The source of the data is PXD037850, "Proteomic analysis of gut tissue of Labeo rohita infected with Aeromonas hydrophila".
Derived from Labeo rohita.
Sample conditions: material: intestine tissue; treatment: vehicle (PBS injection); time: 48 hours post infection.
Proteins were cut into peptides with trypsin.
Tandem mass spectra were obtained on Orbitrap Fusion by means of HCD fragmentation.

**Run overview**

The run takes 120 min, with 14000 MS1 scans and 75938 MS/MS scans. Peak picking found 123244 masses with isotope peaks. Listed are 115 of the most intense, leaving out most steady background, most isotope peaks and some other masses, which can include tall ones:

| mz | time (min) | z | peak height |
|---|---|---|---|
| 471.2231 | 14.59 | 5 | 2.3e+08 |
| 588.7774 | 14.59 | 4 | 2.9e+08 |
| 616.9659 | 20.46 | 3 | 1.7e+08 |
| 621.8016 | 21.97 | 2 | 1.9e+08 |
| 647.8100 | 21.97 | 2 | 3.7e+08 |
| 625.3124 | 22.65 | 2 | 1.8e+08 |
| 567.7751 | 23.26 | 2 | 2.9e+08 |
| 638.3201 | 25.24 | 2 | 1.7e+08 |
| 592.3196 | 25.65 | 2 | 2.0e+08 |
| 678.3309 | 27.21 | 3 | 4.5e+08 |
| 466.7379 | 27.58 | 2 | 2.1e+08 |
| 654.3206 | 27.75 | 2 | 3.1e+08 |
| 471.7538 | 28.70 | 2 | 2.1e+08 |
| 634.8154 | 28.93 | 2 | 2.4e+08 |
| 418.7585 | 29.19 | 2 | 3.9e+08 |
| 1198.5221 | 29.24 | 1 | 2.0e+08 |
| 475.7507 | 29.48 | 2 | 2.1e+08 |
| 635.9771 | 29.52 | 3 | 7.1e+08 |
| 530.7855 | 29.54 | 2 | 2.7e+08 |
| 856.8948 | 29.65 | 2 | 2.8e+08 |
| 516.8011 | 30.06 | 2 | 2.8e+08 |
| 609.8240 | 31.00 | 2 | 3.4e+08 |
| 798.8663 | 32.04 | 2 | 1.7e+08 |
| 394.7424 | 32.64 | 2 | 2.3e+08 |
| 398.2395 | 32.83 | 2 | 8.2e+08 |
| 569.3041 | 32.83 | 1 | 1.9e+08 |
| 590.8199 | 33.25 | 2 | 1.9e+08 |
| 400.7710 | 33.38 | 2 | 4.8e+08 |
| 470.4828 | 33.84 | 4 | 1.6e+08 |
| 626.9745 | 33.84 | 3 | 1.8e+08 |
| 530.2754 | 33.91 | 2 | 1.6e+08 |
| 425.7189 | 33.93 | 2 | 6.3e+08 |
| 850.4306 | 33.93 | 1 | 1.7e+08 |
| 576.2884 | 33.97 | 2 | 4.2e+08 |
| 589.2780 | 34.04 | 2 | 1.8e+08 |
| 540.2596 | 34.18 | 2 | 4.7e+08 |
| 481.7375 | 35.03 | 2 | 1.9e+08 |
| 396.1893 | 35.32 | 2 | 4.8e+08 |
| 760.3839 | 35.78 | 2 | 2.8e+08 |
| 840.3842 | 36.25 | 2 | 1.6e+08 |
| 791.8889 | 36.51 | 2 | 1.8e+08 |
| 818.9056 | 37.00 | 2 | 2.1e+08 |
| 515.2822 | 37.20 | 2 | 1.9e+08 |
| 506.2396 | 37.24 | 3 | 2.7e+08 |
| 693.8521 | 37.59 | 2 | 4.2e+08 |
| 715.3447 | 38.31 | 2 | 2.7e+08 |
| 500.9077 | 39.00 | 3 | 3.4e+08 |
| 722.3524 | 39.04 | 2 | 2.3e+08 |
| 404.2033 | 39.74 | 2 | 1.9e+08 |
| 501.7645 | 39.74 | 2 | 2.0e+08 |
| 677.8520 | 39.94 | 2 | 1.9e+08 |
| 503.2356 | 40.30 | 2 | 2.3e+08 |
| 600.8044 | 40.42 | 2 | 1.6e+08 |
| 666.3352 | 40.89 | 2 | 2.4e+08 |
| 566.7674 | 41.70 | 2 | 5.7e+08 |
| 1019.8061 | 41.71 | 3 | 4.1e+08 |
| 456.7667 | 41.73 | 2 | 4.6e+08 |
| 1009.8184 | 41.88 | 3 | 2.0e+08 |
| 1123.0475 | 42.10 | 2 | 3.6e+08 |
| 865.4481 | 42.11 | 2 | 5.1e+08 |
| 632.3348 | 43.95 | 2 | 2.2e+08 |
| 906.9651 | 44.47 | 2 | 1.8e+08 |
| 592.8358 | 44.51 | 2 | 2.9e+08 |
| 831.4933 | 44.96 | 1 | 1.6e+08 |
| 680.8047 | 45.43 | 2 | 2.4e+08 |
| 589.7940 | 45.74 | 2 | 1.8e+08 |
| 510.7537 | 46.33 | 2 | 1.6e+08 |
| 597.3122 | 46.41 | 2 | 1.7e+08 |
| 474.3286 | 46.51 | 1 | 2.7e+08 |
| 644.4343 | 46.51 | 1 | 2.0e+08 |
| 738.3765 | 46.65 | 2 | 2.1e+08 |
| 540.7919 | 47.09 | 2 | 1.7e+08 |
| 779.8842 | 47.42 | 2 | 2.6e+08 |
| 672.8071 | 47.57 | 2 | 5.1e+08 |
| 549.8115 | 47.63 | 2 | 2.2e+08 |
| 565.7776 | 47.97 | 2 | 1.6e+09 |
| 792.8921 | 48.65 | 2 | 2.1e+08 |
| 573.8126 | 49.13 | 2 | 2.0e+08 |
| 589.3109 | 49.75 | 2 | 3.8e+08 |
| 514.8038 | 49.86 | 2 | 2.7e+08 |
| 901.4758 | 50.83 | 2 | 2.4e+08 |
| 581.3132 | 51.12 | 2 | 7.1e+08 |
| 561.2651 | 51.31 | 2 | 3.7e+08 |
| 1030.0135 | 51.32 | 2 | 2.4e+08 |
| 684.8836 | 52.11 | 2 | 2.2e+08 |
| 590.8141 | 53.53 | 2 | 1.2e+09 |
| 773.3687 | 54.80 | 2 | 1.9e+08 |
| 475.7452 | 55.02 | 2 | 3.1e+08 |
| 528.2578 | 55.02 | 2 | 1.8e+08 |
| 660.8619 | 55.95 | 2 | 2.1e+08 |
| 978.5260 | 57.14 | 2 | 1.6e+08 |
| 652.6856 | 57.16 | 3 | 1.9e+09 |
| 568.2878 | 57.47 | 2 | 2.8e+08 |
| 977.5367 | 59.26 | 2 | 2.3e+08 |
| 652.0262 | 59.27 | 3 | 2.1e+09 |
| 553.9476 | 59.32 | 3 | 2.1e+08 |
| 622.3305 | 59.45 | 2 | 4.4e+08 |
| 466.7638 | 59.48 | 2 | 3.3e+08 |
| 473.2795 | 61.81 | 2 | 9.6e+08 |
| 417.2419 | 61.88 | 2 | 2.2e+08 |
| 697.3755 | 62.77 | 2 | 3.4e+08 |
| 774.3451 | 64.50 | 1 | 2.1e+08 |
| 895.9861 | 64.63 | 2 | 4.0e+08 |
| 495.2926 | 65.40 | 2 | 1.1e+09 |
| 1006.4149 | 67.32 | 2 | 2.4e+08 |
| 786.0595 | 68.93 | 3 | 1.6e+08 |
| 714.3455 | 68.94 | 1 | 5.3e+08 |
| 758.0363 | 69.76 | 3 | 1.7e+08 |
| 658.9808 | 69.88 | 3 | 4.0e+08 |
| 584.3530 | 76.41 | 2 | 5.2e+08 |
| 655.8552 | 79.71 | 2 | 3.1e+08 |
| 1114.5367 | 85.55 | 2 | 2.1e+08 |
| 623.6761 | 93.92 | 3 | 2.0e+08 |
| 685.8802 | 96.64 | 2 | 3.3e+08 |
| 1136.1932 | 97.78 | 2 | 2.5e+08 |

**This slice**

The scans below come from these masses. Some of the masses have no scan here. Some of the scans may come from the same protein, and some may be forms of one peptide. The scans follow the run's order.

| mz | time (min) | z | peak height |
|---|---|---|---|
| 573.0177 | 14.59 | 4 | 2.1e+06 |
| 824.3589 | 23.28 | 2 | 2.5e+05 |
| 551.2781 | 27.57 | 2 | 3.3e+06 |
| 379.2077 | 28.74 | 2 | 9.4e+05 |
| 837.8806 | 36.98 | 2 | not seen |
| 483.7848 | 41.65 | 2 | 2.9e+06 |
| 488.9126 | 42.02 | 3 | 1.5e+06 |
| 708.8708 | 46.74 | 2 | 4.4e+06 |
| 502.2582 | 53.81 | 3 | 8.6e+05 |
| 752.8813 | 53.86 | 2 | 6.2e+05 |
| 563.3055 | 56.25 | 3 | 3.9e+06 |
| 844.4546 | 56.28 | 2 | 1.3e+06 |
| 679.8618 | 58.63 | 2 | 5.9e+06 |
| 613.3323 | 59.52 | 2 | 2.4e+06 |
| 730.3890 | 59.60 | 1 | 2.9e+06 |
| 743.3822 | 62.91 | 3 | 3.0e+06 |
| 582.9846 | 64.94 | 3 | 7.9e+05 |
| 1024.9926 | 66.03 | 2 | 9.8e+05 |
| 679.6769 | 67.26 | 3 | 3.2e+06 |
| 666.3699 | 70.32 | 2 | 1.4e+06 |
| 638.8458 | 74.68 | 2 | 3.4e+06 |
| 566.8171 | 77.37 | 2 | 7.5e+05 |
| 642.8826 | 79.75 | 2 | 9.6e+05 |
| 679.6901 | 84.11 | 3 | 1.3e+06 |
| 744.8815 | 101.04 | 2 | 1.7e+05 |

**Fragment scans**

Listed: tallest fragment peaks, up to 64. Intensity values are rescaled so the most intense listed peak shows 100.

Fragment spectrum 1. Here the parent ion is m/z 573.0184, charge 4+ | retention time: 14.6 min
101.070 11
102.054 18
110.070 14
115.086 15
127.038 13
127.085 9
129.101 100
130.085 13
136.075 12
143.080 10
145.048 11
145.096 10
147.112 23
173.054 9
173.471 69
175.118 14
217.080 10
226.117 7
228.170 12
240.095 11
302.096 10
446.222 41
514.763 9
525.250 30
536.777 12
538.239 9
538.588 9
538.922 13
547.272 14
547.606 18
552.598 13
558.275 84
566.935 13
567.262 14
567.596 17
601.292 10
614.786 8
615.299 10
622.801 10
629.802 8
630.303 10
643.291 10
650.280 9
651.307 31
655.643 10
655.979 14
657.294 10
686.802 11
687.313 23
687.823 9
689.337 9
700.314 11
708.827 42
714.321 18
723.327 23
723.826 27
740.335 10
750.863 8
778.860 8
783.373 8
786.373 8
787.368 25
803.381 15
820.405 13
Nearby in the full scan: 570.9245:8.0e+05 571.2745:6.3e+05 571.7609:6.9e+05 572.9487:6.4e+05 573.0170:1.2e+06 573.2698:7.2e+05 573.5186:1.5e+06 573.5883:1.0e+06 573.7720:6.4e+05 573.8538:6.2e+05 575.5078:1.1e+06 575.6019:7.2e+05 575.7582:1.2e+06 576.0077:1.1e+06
Fragment assignments: no assignments
Peptide: unknown

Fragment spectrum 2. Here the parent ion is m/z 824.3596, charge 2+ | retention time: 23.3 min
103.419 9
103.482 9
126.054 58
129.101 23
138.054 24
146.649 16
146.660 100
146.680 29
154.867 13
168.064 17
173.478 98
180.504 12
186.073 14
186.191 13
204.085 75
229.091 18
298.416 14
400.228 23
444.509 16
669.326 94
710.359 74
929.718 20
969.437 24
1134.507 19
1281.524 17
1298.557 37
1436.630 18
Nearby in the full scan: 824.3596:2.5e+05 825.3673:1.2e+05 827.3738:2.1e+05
Fragment assignments: no assignments
Peptide: none found

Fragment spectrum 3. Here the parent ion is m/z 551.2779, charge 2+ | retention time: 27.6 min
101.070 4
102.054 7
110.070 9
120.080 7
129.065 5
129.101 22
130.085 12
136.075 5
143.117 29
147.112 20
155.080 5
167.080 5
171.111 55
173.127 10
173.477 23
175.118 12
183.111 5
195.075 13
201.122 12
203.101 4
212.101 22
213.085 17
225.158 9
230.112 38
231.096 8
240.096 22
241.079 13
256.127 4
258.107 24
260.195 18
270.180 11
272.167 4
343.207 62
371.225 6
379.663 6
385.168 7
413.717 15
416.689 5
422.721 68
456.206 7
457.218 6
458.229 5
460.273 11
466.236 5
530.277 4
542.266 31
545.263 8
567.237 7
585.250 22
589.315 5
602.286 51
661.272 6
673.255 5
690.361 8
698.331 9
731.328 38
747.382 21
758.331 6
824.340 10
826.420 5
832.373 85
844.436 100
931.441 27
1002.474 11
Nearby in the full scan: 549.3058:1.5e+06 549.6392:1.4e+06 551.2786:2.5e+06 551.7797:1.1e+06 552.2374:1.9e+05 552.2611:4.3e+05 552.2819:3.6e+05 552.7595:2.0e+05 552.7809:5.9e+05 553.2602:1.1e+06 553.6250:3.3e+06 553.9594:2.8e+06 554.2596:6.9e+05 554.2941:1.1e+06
Fragment assignments:
147.112: y1 +K
260.195: y2 +I
460.273: y4 +AE
589.315: y5 +E
690.361: y6 +T
747.382: y7 +G
844.436: y8 +P
422.721: y8^2+
258.107: b2 +QE
129.101: y1-18
130.085: y1-17
371.225: y3-18
826.420: y8-18
413.717: y8-18^2+
240.096: b2-18
241.079: b2-17
824.340: b8-18
101.070: a1
230.112: a2
542.266: precursor-18^2+
256.127: int(PGT)
385.168: int(EPGT)
456.206: int(PGTEA)
585.250: int(PGTEAE)
102.054: immonium E
Peptide: QEPGTEAEIK [0.90]
Protein: Phospholipid hydroperoxide glutathione peroxidase (H4Q32_004624, A0ABQ8MYT3)

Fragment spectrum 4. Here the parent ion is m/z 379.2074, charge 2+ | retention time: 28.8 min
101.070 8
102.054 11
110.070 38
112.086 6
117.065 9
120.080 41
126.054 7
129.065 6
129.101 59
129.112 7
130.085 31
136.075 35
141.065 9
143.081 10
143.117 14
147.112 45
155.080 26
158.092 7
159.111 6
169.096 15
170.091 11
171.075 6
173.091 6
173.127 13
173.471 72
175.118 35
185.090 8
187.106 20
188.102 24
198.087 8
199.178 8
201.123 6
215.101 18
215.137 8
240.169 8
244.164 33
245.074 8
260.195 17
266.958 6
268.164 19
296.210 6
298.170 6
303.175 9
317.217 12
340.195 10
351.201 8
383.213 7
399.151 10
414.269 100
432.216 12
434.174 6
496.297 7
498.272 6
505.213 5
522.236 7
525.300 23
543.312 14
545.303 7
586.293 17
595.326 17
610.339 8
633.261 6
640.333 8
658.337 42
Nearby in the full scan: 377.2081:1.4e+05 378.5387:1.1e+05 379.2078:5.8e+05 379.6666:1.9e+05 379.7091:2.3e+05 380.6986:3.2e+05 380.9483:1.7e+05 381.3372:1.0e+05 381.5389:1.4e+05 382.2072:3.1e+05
Fragment assignments:
147.112: y1 +K
260.195: y2 +L
317.217: y3 +G
414.269: y4 +P
543.312: y5 +E
658.337: y6 +D
215.101: b2 +VD
129.101: y1-18
130.085: y1-17
525.300: y5-18
640.333: y6-18
187.106: a2
268.164: int(PGL)
399.151: int(DEPG)
102.054: immonium E
Peptide: VDEPGLK [0.99]
Protein: Xaa-Pro dipeptidase (ROHU_012542, A0A498LC44)

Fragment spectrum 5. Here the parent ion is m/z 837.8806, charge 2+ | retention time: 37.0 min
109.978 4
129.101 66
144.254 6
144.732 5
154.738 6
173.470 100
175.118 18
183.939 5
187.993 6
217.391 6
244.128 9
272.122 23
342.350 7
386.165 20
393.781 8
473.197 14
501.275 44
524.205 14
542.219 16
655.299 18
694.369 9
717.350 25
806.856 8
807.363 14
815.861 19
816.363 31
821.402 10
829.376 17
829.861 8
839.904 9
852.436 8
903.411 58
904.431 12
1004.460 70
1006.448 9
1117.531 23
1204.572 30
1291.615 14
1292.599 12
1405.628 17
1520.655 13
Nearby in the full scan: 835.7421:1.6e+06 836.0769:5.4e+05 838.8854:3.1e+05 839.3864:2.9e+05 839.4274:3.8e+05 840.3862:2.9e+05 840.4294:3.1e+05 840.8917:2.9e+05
Fragment assignments: no assignments
Peptide: not identified

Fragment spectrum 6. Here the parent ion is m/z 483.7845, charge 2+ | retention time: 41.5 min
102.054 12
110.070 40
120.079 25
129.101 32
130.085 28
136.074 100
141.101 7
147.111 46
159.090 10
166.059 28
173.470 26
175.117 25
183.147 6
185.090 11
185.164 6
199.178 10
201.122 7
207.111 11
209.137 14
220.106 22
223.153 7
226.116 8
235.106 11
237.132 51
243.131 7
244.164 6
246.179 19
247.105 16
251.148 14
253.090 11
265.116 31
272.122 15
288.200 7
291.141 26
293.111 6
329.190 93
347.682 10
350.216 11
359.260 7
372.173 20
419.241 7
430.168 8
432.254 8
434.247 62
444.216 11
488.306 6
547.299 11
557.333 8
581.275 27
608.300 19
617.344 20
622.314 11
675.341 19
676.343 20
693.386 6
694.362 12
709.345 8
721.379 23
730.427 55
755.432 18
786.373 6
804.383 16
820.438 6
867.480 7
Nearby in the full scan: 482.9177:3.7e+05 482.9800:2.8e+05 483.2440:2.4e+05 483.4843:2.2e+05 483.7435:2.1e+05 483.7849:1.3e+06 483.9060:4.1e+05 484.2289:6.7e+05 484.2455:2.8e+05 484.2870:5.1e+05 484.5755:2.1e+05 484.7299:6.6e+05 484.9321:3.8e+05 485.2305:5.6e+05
Fragment assignments:
147.111: y1 +K
246.179: y2 +V
359.260: y3 +L
488.306: y4 +E
617.344: y5 +E
730.427: y6 +L
867.480: y7 +H
434.247: y7^2+
237.132: b2 +VH
350.216: b3 +L
608.300: b5 +EE
721.379: b6 +L
820.438: b7 +V
129.101: y1-18
130.085: y1-17
209.137: a2
693.386: a6
372.173: int(LEE)
102.054: immonium E
110.070: immonium H
Peptide: VHLEELVK [0.99]
Protein: Xaa-Pro dipeptidase (ROHU_012542, A0A498LC44)

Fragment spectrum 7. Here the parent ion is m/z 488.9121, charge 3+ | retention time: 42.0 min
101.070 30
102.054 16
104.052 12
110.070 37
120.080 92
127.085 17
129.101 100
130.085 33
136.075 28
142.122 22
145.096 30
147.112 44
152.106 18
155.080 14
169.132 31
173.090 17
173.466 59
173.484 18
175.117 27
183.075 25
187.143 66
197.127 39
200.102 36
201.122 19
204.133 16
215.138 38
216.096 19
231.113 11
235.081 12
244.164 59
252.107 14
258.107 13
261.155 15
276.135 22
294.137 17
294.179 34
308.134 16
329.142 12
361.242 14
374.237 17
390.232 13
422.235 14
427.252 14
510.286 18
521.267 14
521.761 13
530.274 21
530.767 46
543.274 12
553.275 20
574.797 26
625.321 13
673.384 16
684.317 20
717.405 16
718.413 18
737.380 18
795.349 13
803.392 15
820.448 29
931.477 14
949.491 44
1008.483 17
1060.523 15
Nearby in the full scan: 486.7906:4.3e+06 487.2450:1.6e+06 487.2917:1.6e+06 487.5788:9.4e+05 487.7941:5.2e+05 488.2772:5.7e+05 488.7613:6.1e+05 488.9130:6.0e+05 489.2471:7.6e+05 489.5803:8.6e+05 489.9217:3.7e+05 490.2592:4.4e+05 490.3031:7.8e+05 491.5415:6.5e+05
Fragment assignments:
147.112: y1 +K
204.133: y2 +G
261.155: y3 +G
374.237: y4 +L
737.380: y7 +FTD
252.107: b2 +NH
308.134: b5^2+ +EPH
129.101: y1-18
130.085: y1-17
235.081: b2-17
102.054: immonium E
110.070: immonium H
120.080: immonium F
Peptide: NHEPHLFTDLGGK [0.95]
Protein: WD repeat-containing 47-like protein (ROHU_012708, A0A498LAM7)

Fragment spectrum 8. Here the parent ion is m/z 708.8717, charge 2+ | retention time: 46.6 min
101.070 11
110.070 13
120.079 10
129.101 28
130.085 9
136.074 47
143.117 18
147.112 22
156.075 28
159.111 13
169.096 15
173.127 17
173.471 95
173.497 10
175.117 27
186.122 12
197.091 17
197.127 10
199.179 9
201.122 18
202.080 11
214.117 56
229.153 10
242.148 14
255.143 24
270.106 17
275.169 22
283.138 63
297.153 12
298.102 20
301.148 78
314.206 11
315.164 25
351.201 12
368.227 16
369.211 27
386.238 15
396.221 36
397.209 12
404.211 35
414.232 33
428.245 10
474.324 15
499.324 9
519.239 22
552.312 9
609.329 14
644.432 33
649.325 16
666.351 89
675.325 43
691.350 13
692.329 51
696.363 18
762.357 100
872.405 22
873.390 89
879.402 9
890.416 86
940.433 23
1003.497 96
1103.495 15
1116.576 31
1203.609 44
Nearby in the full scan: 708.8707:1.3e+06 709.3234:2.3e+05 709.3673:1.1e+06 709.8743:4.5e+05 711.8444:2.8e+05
Fragment assignments:
147.112: y1 +K
275.169: y3 +GA
404.211: y4 +E
519.239: y5 +D
675.325: y7 +GV
762.357: y8 +S
890.416: y9 +Q
1003.497: y10 +I
1116.576: y11 +L
1203.609: y12 +S
214.117: b2 +VN
301.148: b3 +S
414.232: b4 +L
129.101: y1-18
130.085: y1-17
201.122: y2-17
872.405: y9-18
873.390: y9-17
197.091: b2-17
283.138: b3-18
396.221: b4-18
397.209: b4-17
186.122: a2
386.238: a4
202.080: int(NS)
242.148: int(IQ)
297.153: int(NSL-18)
314.206: int(SLI)
315.164: int(NSL)
428.245: int(NSLI)
101.070: immonium Q
Peptide: VNSLIQSGVDEGAK [0.99]
Protein: Methylmalonate-semialdehyde/malonate-semialdehyde dehydrogenase [acylating], mitochondrial (ROHU_030053, A0A498M1U7)

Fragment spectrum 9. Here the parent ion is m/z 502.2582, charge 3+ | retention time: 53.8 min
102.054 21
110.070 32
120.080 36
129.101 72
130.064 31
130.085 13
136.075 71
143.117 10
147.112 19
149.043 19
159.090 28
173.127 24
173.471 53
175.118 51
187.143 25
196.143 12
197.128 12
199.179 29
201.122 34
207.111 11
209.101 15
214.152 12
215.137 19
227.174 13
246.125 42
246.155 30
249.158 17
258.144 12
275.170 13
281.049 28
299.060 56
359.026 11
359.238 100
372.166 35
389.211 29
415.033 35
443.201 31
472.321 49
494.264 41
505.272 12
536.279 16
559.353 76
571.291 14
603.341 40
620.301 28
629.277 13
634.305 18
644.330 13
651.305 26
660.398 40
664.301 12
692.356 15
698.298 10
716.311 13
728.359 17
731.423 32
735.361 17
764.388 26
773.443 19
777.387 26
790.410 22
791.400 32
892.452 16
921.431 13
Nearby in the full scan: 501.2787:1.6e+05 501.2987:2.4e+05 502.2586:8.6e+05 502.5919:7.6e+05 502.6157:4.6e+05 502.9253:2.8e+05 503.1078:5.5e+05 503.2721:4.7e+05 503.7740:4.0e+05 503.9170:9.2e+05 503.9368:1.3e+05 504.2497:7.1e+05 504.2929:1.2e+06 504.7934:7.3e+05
Fragment assignments:
175.118: y1 +R
246.155: y2 +A
359.238: y3 +L
472.321: y4 +I
559.353: y5 +S
660.398: y6 +T
372.166: b3 +AYH
443.201: b4 +A
629.277: b5 +W
716.311: b6 +S
698.298: b6-18
207.111: a2
102.054: immonium E
110.070: immonium H
136.075: immonium Y
159.090: immonium W
Peptide: AYHAWSETSILAR [0.99]
Protein: Methylmalonate-semialdehyde/malonate-semialdehyde dehydrogenase [acylating], mitochondrial (ROHU_030053, A0A498M1U7)

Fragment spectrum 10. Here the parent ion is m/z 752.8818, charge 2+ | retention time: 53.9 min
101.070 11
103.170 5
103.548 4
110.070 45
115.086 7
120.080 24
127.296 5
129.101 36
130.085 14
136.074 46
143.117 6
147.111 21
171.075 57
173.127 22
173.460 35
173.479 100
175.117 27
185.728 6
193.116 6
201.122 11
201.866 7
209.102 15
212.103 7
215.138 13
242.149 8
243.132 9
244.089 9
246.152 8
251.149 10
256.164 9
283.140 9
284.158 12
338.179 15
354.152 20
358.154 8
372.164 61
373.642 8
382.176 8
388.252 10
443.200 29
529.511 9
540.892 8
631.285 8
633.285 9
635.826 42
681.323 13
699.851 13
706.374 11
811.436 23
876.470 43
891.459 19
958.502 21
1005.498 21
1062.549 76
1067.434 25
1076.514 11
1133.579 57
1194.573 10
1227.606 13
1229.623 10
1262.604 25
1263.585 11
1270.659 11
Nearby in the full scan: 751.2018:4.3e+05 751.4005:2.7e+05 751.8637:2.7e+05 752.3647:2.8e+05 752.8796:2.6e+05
Same neutral mass as scan 9, in a different charge state and at about the same time. Shared peaks include scan 9's b3, b4, y1 and y2.
Fragment assignments:
175.117: y1 +R
246.152: y2 +A
876.470: y8
1062.549: y9 +W
1133.579: y10 +A
635.826: y11^2+ +H
372.164: b3 +AYH
443.200: b4 +A
354.152: b3-18
110.070: immonium H
136.074: immonium Y
Peptide: AYHAWSETSILAR [0.99]
Protein: Methylmalonate-semialdehyde/malonate-semialdehyde dehydrogenase [acylating], mitochondrial (ROHU_030053, A0A498M1U7)

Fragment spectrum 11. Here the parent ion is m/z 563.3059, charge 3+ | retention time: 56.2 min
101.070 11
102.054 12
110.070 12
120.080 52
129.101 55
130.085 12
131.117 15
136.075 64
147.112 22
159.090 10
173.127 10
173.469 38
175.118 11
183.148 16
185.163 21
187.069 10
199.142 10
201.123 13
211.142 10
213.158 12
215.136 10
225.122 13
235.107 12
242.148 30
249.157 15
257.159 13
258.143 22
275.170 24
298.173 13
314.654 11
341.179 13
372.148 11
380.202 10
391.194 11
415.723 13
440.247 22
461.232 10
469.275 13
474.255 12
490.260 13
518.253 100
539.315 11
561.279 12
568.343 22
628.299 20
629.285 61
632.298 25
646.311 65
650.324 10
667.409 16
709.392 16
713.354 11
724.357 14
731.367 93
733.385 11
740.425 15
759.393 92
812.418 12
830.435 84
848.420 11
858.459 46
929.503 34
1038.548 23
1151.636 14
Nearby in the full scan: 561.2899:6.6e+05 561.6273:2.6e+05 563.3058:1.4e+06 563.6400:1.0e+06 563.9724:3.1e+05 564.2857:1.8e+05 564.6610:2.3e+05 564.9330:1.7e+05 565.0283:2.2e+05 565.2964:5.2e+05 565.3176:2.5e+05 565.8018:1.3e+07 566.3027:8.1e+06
Fragment assignments:
147.112: y1 +K
275.170: y2 +Q
461.232: y4 +GE
518.253: y5 +G
646.311: y6 +Q
759.393: y7 +L
380.202: y7^2+
858.459: y8 +V
391.194: b3 +DFK
632.298: b6 +PGS
731.367: b7 +V
830.435: b8 +V
415.723: b8^2+
929.503: b9 +V
129.101: y1-18
130.085: y1-17
257.159: y2-18
258.143: y2-17
628.299: y6-18
629.285: y6-17
314.654: y6-18^2+
713.354: b7-18
812.418: b8-18
235.107: a2
185.163: int(VL-28)
187.069: int(GE)
199.142: int(VV)
213.158: int(VL)
242.148: int(LQ)
341.179: int(PGSV)
372.148: int(QGGE)
440.247: int(PGSVV)
539.315: int(PGSVVV)
101.070: immonium Q
102.054: immonium E
120.080: immonium F
Peptide: DFKPGSVVVLQGGEQK [0.99]
Protein: Xaa-Pro dipeptidase (ROHU_012542, A0A498LC44)

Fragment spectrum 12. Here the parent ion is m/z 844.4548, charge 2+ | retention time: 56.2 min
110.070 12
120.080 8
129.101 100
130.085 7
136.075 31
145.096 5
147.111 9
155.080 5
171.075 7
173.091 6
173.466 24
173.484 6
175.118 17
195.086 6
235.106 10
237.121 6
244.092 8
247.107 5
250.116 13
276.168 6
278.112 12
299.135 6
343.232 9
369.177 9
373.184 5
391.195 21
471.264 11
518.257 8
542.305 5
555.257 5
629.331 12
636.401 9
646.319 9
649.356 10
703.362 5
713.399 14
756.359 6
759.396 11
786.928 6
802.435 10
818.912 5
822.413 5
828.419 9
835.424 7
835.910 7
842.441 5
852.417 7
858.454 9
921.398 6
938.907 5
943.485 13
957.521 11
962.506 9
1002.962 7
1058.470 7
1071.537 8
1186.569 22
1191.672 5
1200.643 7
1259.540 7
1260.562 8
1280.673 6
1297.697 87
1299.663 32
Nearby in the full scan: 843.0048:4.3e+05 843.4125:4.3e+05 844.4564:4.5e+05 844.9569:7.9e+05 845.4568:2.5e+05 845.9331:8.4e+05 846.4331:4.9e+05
The same neutral mass as scan 11, in a different charge state and at about the same time. Shared peaks include scan 11's b3, y1, y5, y6, y7 and y8.
Fragment assignments:
147.111: y1 +K
518.257: y5
646.319: y6 +Q
759.396: y7 +L
858.454: y8 +V
957.521: y9 +V
1200.643: y12 +GSV
1297.697: y13 +P
649.356: y13^2+
713.399: y14^2+ +K
786.928: y15^2+ +F
391.195: b3 +DFK
129.101: y1-18
130.085: y1-17
1280.673: y13-17
373.184: b3-18
235.106: a2
244.092: int(GGE)
120.080: immonium F
Peptide: DFKPGSVVVLQGGEQK [0.99]
Protein: Xaa-Pro dipeptidase (ROHU_012542, A0A498LC44)
Probably co-isolated: NYILDQTNVSAPAQR (2+, m/z 845.44): y1 175.118, b2 278.112, y4 471.264, y6 629.331, y8 842.441, y9 943.485, y10 1071.537, y11 1186.569

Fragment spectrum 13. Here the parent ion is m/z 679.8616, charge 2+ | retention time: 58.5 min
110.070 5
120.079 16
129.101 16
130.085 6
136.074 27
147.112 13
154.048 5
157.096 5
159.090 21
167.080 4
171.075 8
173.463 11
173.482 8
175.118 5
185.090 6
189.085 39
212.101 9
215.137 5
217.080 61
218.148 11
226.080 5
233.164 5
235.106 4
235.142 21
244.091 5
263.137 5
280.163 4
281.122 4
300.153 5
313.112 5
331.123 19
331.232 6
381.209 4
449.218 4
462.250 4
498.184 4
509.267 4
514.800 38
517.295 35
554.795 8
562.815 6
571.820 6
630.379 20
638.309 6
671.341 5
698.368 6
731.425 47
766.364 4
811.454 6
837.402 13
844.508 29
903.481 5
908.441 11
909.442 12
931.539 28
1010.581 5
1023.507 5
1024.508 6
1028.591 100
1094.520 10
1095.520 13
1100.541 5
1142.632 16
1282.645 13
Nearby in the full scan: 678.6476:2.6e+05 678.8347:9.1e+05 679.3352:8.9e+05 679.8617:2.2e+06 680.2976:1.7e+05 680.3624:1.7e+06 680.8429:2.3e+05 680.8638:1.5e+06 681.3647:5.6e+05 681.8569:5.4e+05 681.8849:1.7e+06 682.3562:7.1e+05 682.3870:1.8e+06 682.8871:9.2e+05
Fragment assignments:
147.112: y1 +K
218.148: y2 +A
331.232: y3 +I
517.295: y5 +GE
630.379: y6 +I
731.425: y7 +T
844.508: y8 +L
931.539: y9 +S
1028.591: y10 +P
514.800: y10^2+
1142.632: y11 +N
571.820: y11^2+
217.080: b2 +SE
331.123: b3 +N
129.101: y1-18
130.085: y1-17
1010.581: y10-18
562.815: y11-18^2+
313.112: b3-18
498.184: b5-17
189.085: a2
671.341: precursor-17^2+
157.096: int(PS-28)
167.080: int(PS-18)
185.090: int(PS)
212.101: int(NP)
215.137: int(LT)
226.080: int(EN-18)
244.091: int(EN)
300.153: int(IGE)
Peptide: SENPSLTIGEIAK [0.99]
Protein: High mobility group protein B2 (H4Q32_015300, A0ABQ8LG36)

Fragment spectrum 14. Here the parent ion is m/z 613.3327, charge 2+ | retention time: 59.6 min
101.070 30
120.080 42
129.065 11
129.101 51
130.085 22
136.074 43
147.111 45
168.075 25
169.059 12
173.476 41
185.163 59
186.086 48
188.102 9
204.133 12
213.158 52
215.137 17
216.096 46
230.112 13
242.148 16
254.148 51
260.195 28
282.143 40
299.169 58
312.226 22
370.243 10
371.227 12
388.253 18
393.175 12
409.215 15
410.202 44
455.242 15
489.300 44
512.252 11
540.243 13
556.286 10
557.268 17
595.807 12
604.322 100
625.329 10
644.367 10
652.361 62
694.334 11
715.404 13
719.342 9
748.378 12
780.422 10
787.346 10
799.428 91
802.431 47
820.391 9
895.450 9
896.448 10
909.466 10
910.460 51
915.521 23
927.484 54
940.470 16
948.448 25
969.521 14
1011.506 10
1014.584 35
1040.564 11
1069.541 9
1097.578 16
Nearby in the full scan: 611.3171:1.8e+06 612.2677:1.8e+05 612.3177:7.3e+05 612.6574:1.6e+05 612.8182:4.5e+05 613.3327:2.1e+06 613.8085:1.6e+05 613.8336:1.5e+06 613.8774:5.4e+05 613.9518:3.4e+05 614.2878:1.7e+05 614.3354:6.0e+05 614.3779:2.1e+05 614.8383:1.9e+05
Fragment assignments:
147.111: y1 +K
260.195: y2 +I
388.253: y3 +Q
489.300: y4 +T
652.361: y5 +Y
799.428: y6 +F
927.484: y7 +Q
1040.564: y8 +I
1097.578: y9 +G
186.086: b2 +QG
299.169: b3 +I
129.101: y1-18
130.085: y1-17
370.243: y3-18
371.227: y3-17
909.466: y7-18
910.460: y7-17
455.242: y7-18^2+
168.075: b2-18
169.059: b2-17
282.143: b3-17
409.215: b4-18
410.202: b4-17
556.286: b5-18
557.268: b5-17
719.342: b6-18
820.391: b7-18
948.448: b8-18
101.070: a1
604.322: precursor-18^2+
230.112: int(TQ)
242.148: int(IQ)
393.175: int(YTQ)
540.243: int(QFYT)
120.080: immonium F
136.074: immonium Y
Peptide: QGIQFYTQIK [0.99]
Protein: Methylmalonate-semialdehyde/malonate-semialdehyde dehydrogenase [acylating], mitochondrial (ROHU_030053, A0A498M1U7)

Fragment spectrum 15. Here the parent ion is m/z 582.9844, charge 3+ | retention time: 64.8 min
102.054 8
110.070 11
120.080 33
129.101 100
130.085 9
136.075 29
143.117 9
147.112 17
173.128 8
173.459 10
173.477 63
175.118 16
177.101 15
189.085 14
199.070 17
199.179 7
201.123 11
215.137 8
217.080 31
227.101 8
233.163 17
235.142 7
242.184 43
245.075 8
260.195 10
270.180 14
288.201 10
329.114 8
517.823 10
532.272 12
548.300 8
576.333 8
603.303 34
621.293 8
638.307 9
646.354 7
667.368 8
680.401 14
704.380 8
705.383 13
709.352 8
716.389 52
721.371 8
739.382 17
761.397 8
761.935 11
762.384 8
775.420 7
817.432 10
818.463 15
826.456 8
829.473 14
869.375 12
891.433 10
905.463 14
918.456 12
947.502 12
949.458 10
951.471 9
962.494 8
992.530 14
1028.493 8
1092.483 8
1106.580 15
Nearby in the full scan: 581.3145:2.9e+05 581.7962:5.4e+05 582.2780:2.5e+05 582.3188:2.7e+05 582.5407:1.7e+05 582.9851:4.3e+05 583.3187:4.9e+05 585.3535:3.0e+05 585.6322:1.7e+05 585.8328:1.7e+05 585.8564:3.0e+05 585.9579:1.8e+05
Fragment assignments: no assignments
Peptide: unidentified

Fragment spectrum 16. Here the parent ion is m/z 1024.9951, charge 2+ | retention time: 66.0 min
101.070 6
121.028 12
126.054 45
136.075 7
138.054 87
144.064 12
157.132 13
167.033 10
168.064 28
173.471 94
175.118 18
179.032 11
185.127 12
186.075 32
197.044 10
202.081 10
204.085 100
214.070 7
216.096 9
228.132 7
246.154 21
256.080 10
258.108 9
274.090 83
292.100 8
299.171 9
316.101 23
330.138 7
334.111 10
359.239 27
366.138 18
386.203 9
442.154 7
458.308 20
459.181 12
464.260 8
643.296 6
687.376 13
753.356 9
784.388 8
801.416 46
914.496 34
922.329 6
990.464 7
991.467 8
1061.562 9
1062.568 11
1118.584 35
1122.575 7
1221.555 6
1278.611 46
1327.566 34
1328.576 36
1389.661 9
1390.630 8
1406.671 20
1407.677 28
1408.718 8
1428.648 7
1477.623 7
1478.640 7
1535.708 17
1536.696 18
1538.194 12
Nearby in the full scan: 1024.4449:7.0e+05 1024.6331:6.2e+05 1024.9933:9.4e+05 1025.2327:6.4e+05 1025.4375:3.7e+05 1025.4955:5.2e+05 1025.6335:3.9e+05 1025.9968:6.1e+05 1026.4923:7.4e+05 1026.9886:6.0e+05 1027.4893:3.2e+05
Fragment assignments:
175.118: y1 +R
246.154: y2 +A
359.239: y3 +L
458.308: y4 +V
687.376: y6 +ND
801.416: y7 +N
914.496: y8 +I
1061.562: y9 +F
1118.584: y10 +G
1278.611: y11 +C[+57.0215]
1406.671: y12 +Q
1535.708: y13 +E
185.127: b2 +AL
299.171: b3 +N
386.203: b4 +S
643.296: b6 +QE
784.388: y7-17
1389.661: y12-17
753.356: b7-18
157.132: a2
330.138: int(NSQ)
459.181: int(NSQE)
101.070: immonium Q
1062.568: y9 isotope
1407.677: y12 isotope
Peptide: ALNSQEQC[+57.0215]GFINNDVLAR [0.99]
Protein: Xaa-Pro dipeptidase (ROHU_012542, A0A498LC44)

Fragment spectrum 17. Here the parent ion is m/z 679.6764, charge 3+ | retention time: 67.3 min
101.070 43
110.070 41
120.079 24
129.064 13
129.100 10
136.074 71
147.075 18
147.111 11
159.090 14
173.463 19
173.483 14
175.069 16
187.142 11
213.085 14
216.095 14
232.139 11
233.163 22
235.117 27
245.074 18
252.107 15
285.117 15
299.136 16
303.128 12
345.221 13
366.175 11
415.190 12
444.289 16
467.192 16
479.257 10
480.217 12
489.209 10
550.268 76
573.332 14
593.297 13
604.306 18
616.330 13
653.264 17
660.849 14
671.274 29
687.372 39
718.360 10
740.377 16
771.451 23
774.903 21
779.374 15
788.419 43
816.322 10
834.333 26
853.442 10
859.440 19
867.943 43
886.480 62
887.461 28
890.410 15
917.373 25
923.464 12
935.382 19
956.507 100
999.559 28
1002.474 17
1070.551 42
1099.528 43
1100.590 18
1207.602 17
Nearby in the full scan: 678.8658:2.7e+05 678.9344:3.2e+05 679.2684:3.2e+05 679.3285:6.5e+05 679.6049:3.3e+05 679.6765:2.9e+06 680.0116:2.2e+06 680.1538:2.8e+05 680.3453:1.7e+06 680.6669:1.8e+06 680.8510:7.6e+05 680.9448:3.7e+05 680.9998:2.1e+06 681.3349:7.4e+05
Fragment assignments:
232.139: y2 +GR
345.221: y3 +I
444.289: y4 +V
573.332: y5 +E
687.372: y6 +N
788.419: y7 +T
956.507: y9 +PA
1070.551: y10 +N
1207.602: y11 +H
604.306: y11^2+
660.849: y12^2+ +I
718.360: y13^2+ +D
774.903: y14^2+ +L
867.943: y15^2+ +W
175.069: b2 +SS
303.128: b3 +Q
489.209: b4 +W
923.464: y16-17^2+
285.117: b3-18
147.075: a2
366.175: int(DIH)
479.257: int(LDIH)
480.217: int(DIHN)
101.070: immonium Q
110.070: immonium H
159.090: immonium W
Peptide: SSQWLDIHNPATNEVIGR [0.99]
Protein: Methylmalonate-semialdehyde/malonate-semialdehyde dehydrogenase [acylating], mitochondrial (ROHU_030053, A0A498M1U7)

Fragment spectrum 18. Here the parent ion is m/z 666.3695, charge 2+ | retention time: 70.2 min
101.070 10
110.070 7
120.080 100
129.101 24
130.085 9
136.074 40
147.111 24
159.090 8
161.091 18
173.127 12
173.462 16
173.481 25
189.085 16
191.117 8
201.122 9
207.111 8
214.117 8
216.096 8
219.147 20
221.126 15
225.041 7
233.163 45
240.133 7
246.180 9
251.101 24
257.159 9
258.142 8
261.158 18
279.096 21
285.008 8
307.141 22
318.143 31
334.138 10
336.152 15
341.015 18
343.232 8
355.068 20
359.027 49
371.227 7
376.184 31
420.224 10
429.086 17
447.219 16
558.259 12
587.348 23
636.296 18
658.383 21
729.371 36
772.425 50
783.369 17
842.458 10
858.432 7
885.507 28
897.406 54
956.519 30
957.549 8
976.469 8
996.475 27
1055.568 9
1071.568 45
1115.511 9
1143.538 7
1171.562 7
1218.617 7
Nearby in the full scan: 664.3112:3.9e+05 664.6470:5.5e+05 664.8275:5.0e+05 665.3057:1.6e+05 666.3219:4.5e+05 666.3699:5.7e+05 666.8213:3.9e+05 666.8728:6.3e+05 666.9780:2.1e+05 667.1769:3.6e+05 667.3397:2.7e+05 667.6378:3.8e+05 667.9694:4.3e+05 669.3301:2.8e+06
Fragment assignments:
147.111: y1 +K
246.180: y2 +V
587.348: y6
658.383: y7 +A
772.425: y8 +N
885.507: y9 +L
1071.568: y11 +DA
261.158: b2 +LF
376.184: b3 +D
447.219: b4 +A
129.101: y1-18
130.085: y1-17
233.163: a2
334.138: int(FDA)
120.080: immonium F
Peptide: LFDALNAGGNIVK [0.99]
Protein: WD repeat-containing 47-like protein (ROHU_012708, A0A498LAM7)

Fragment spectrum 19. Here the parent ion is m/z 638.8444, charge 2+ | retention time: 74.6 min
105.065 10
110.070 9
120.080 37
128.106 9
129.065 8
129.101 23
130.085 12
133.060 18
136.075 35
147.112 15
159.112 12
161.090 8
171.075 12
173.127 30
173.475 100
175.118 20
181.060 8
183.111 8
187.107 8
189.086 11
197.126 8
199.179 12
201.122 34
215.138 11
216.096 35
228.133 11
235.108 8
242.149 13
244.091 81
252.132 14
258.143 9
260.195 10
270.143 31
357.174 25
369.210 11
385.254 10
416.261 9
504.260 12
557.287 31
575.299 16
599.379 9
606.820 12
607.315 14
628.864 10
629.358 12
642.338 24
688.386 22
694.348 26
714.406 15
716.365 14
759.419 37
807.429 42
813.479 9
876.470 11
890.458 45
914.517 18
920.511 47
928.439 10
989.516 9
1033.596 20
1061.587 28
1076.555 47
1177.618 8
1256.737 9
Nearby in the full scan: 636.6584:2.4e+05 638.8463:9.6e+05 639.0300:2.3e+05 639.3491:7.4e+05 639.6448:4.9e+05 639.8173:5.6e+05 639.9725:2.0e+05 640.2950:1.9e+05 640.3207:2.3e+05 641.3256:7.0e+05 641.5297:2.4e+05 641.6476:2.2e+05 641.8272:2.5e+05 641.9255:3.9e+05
Fragment assignments:
147.112: y1 +K
260.195: y2 +L
504.260: y4 +DE
575.299: y5 +A
688.386: y6 +I
759.419: y7 +A
890.458: y8 +M
1076.555: y10 +SV
201.122: b2 +VT
129.101: y1-18
130.085: y1-17
557.287: y5-18
183.111: b2-18
270.143: b3-18
369.210: b4-18
173.127: a2
Peptide: VTSVMAIADELK [0.99]
Protein: WD repeat-containing 47-like protein (ROHU_012708, A0A498LAM7)

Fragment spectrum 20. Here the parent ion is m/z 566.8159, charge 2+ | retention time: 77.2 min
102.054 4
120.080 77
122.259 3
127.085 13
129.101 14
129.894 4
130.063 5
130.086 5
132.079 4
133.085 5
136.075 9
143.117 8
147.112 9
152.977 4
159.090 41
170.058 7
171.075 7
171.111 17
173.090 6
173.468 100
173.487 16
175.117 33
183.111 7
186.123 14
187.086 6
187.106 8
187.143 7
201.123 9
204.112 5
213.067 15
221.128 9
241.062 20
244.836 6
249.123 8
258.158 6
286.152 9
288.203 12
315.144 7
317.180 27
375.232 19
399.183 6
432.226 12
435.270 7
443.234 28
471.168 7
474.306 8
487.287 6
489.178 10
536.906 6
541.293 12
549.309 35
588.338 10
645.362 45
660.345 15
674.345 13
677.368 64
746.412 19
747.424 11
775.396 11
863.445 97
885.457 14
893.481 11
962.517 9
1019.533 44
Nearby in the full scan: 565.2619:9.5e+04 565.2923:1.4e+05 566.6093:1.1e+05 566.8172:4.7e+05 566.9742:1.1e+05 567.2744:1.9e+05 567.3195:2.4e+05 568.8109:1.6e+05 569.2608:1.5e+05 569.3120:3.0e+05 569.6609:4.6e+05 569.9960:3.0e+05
Fragment assignments:
175.117: y1 +R
288.203: y2 +I
435.270: y3 +F
549.309: y4 +N
677.368: y5 +Q
863.445: y6 +W
432.226: y6^2+
962.517: y7 +V
1019.533: y8 +G
171.111: b2 +LG
660.345: y5-17
143.117: a2
258.158: int(VW-28)
286.152: int(VW)
315.144: int(WQ)
120.080: immonium F
159.090: immonium W
Peptide: LGVWQNFIR [0.99]
Protein: Peroxiredoxin-like 2A (H4Q32_009036, A0ABQ8M453)

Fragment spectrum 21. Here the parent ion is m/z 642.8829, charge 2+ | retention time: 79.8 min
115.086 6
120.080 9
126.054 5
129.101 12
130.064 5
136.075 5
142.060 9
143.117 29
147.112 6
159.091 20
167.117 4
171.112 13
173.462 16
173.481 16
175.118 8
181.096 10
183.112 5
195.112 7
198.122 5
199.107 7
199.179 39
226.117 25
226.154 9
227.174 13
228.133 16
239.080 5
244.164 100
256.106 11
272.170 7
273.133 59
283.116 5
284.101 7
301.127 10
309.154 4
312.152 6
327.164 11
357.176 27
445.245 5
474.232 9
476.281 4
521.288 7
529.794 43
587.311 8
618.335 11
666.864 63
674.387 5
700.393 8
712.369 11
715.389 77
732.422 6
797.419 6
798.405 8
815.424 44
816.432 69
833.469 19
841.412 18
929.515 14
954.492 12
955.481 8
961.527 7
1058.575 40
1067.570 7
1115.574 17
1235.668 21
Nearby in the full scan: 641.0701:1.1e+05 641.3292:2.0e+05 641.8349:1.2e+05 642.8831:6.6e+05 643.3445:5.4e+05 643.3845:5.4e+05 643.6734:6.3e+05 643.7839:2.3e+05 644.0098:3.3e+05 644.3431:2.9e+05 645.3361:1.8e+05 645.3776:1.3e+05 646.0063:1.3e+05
Fragment assignments:
147.112: y1 +K
244.164: y2 +P
732.422: y6
833.469: y7 +T
961.527: y8 +Q
1058.575: y9 +P
529.794: y9^2+
227.174: b2 +LL
700.393: b6
129.101: y1-18
226.154: y2-18
715.389: y6-17
199.179: a2
309.154: int(PQT-18)
327.164: int(PQT)
474.232: int(PQTF)
587.311: int(PQTFL)
120.080: immonium F
Peptide: LLPQTFLLDPK [0.99]
Protein: Elongation factor Ts, mitochondrial (TSFM, A0ABQ8MMW3)
Probably co-isolated: NWPTPPPALIEASEHLR (3+, m/z 643.34): y1 175.118, b2 301.127, y6 712.369, y7 841.412, y8 954.492, y9 1067.570, y11 1235.668

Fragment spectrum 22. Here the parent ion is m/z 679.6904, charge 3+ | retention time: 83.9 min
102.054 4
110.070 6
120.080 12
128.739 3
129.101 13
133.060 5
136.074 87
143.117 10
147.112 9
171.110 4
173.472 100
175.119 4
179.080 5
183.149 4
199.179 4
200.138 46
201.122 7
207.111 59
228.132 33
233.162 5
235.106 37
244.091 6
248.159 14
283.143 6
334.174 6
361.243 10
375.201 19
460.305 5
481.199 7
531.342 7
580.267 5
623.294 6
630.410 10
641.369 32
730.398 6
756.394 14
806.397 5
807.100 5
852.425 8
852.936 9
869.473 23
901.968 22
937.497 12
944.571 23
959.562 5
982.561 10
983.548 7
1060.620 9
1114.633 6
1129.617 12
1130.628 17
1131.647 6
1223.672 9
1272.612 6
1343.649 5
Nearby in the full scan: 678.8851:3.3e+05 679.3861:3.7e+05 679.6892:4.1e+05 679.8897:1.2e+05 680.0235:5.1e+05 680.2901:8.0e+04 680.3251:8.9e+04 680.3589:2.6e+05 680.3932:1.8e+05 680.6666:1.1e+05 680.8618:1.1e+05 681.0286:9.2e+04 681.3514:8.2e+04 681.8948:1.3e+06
Fragment assignments:
147.112: y1 +K
248.159: y2 +T
361.243: y3 +L
460.305: y4 +V
531.342: y5 +A
630.410: y6 +V
959.562: y9 +TDI
1060.620: y10 +T
1223.672: y11 +Y
730.398: y13^2+ +VH
852.425: y15^2+ +DE
901.968: y16^2+ +V
937.497: y17^2+ +A
235.106: b2 +YA
334.174: b3 +V
129.101: y1-18
207.111: a2
481.199: int(DEVH)
102.054: immonium E
110.070: immonium H
136.074: immonium Y
Peptide: YAVDEVHYTTDIVAVLTK [0.99]
Protein: Xaa-Pro dipeptidase (ROHU_012542, A0A498LC44)

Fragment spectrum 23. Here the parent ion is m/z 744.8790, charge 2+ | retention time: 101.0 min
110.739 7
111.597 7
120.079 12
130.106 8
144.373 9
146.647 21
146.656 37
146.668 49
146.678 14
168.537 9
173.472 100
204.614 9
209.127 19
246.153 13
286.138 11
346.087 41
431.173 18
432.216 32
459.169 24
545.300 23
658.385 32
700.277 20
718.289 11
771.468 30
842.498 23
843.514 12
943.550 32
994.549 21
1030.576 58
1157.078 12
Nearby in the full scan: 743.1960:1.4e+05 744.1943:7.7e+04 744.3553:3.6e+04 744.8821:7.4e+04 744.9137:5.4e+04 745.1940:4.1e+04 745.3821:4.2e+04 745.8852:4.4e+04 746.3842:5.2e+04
Fragment assignments:
246.153: y2 +AR
432.216: y4 +GE
545.300: y5 +I
658.385: y6 +L
771.468: y7 +I
842.498: y8 +A
943.550: y9 +T
1030.576: y10 +S
346.087: b3 +C[+39.9949]MA
459.169: b4 +L
718.289: b7 +STA
700.277: b7-18
431.173: a4
Peptide: C[+39.9949]MALSTAILIGEAR [0.70]; other [0.30]
Protein: Methylmalonate-semialdehyde/malonate-semialdehyde dehydrogenase [acylating], mitochondrial (ROHU_030053, A0A498M1U7), if the peptide is right

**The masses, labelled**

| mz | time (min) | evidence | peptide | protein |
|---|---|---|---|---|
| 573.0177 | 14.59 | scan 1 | unlabelled | - |
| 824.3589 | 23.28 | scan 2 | unlabelled | - |
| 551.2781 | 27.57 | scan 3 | QEPGTEAEIK | Phospholipid hydroperoxide glutathione peroxidase (A0ABQ8MYT3) |
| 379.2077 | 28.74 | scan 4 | VDEPGLK | Xaa-Pro dipeptidase (A0A498LC44) |
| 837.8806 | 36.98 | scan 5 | unlabelled | - |
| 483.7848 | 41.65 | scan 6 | VHLEELVK | Xaa-Pro dipeptidase (A0A498LC44) |
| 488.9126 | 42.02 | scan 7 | NHEPHLFTDLGGK | WD repeat-containing 47-like protein (A0A498LAM7) |
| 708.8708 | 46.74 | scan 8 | VNSLIQSGVDEGAK | Methylmalonate-semialdehyde/malonate-semialdehyde dehydrogenase [acylating], mitochondrial (A0A498M1U7) |
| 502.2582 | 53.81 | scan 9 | AYHAWSETSILAR | Methylmalonate-semialdehyde/malonate-semialdehyde dehydrogenase [acylating], mitochondrial (A0A498M1U7) |
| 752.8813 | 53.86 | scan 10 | AYHAWSETSILAR | Methylmalonate-semialdehyde/malonate-semialdehyde dehydrogenase [acylating], mitochondrial (A0A498M1U7) |
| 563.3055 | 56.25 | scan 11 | DFKPGSVVVLQGGEQK | Xaa-Pro dipeptidase (A0A498LC44) |
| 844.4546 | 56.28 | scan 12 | DFKPGSVVVLQGGEQK | Xaa-Pro dipeptidase (A0A498LC44) |
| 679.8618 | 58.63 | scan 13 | SENPSLTIGEIAK | High mobility group protein B2 (A0ABQ8LG36) |
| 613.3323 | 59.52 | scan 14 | QGIQFYTQIK | Methylmalonate-semialdehyde/malonate-semialdehyde dehydrogenase [acylating], mitochondrial (A0A498M1U7) |
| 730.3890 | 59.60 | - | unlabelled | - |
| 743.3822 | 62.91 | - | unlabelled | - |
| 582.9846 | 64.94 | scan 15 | unlabelled | - |
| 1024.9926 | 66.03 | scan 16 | ALNSQEQC[+57.0215]GFINNDVLAR | Xaa-Pro dipeptidase (A0A498LC44) |
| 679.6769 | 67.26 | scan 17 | SSQWLDIHNPATNEVIGR | Methylmalonate-semialdehyde/malonate-semialdehyde dehydrogenase [acylating], mitochondrial (A0A498M1U7) |
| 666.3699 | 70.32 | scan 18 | LFDALNAGGNIVK | WD repeat-containing 47-like protein (A0A498LAM7) |
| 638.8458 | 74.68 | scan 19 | VTSVMAIADELK | WD repeat-containing 47-like protein (A0A498LAM7) |
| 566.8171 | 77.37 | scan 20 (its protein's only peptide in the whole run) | LGVWQNFIR | Peroxiredoxin-like 2A (A0ABQ8M453) (rests on one peptide) |
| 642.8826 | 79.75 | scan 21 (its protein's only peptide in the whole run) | LLPQTFLLDPK | TSFM (rests on one peptide) |
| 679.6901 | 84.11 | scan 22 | YAVDEVHYTTDIVAVLTK | Xaa-Pro dipeptidase (A0A498LC44) |
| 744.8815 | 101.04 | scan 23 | C[+39.9949]MALSTAILIGEAR (uncertain) | Methylmalonate-semialdehyde/malonate-semialdehyde dehydrogenase [acylating], mitochondrial (A0A498M1U7), if the peptide is right |

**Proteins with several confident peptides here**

- Scans 4, 6, 11, 12, 16 and 22: 5 peptides of Xaa-Pro dipeptidase (ROHU_012542, A0A498LC44). These scans cover residues 186-201, 268-285, 483-490, 536-542 and 572-589 of its 642 residues.
- Scans 7, 18 and 19: 3 peptides of WD repeat-containing 47-like protein (ROHU_012708, A0A498LAM7). These scans cover residues 183-194, 220-232 and 241-253 of its 277 residues.
- Scans 8, 9, 10, 14 and 17: 4 peptides of Methylmalonate-semialdehyde/malonate-semialdehyde dehydrogenase [acylating], mitochondrial (ROHU_030053, A0A498M1U7). These scans cover residues 44-61, 80-92, 381-394 and 515-524 of its 549 residues. Scan 23 may belong here too.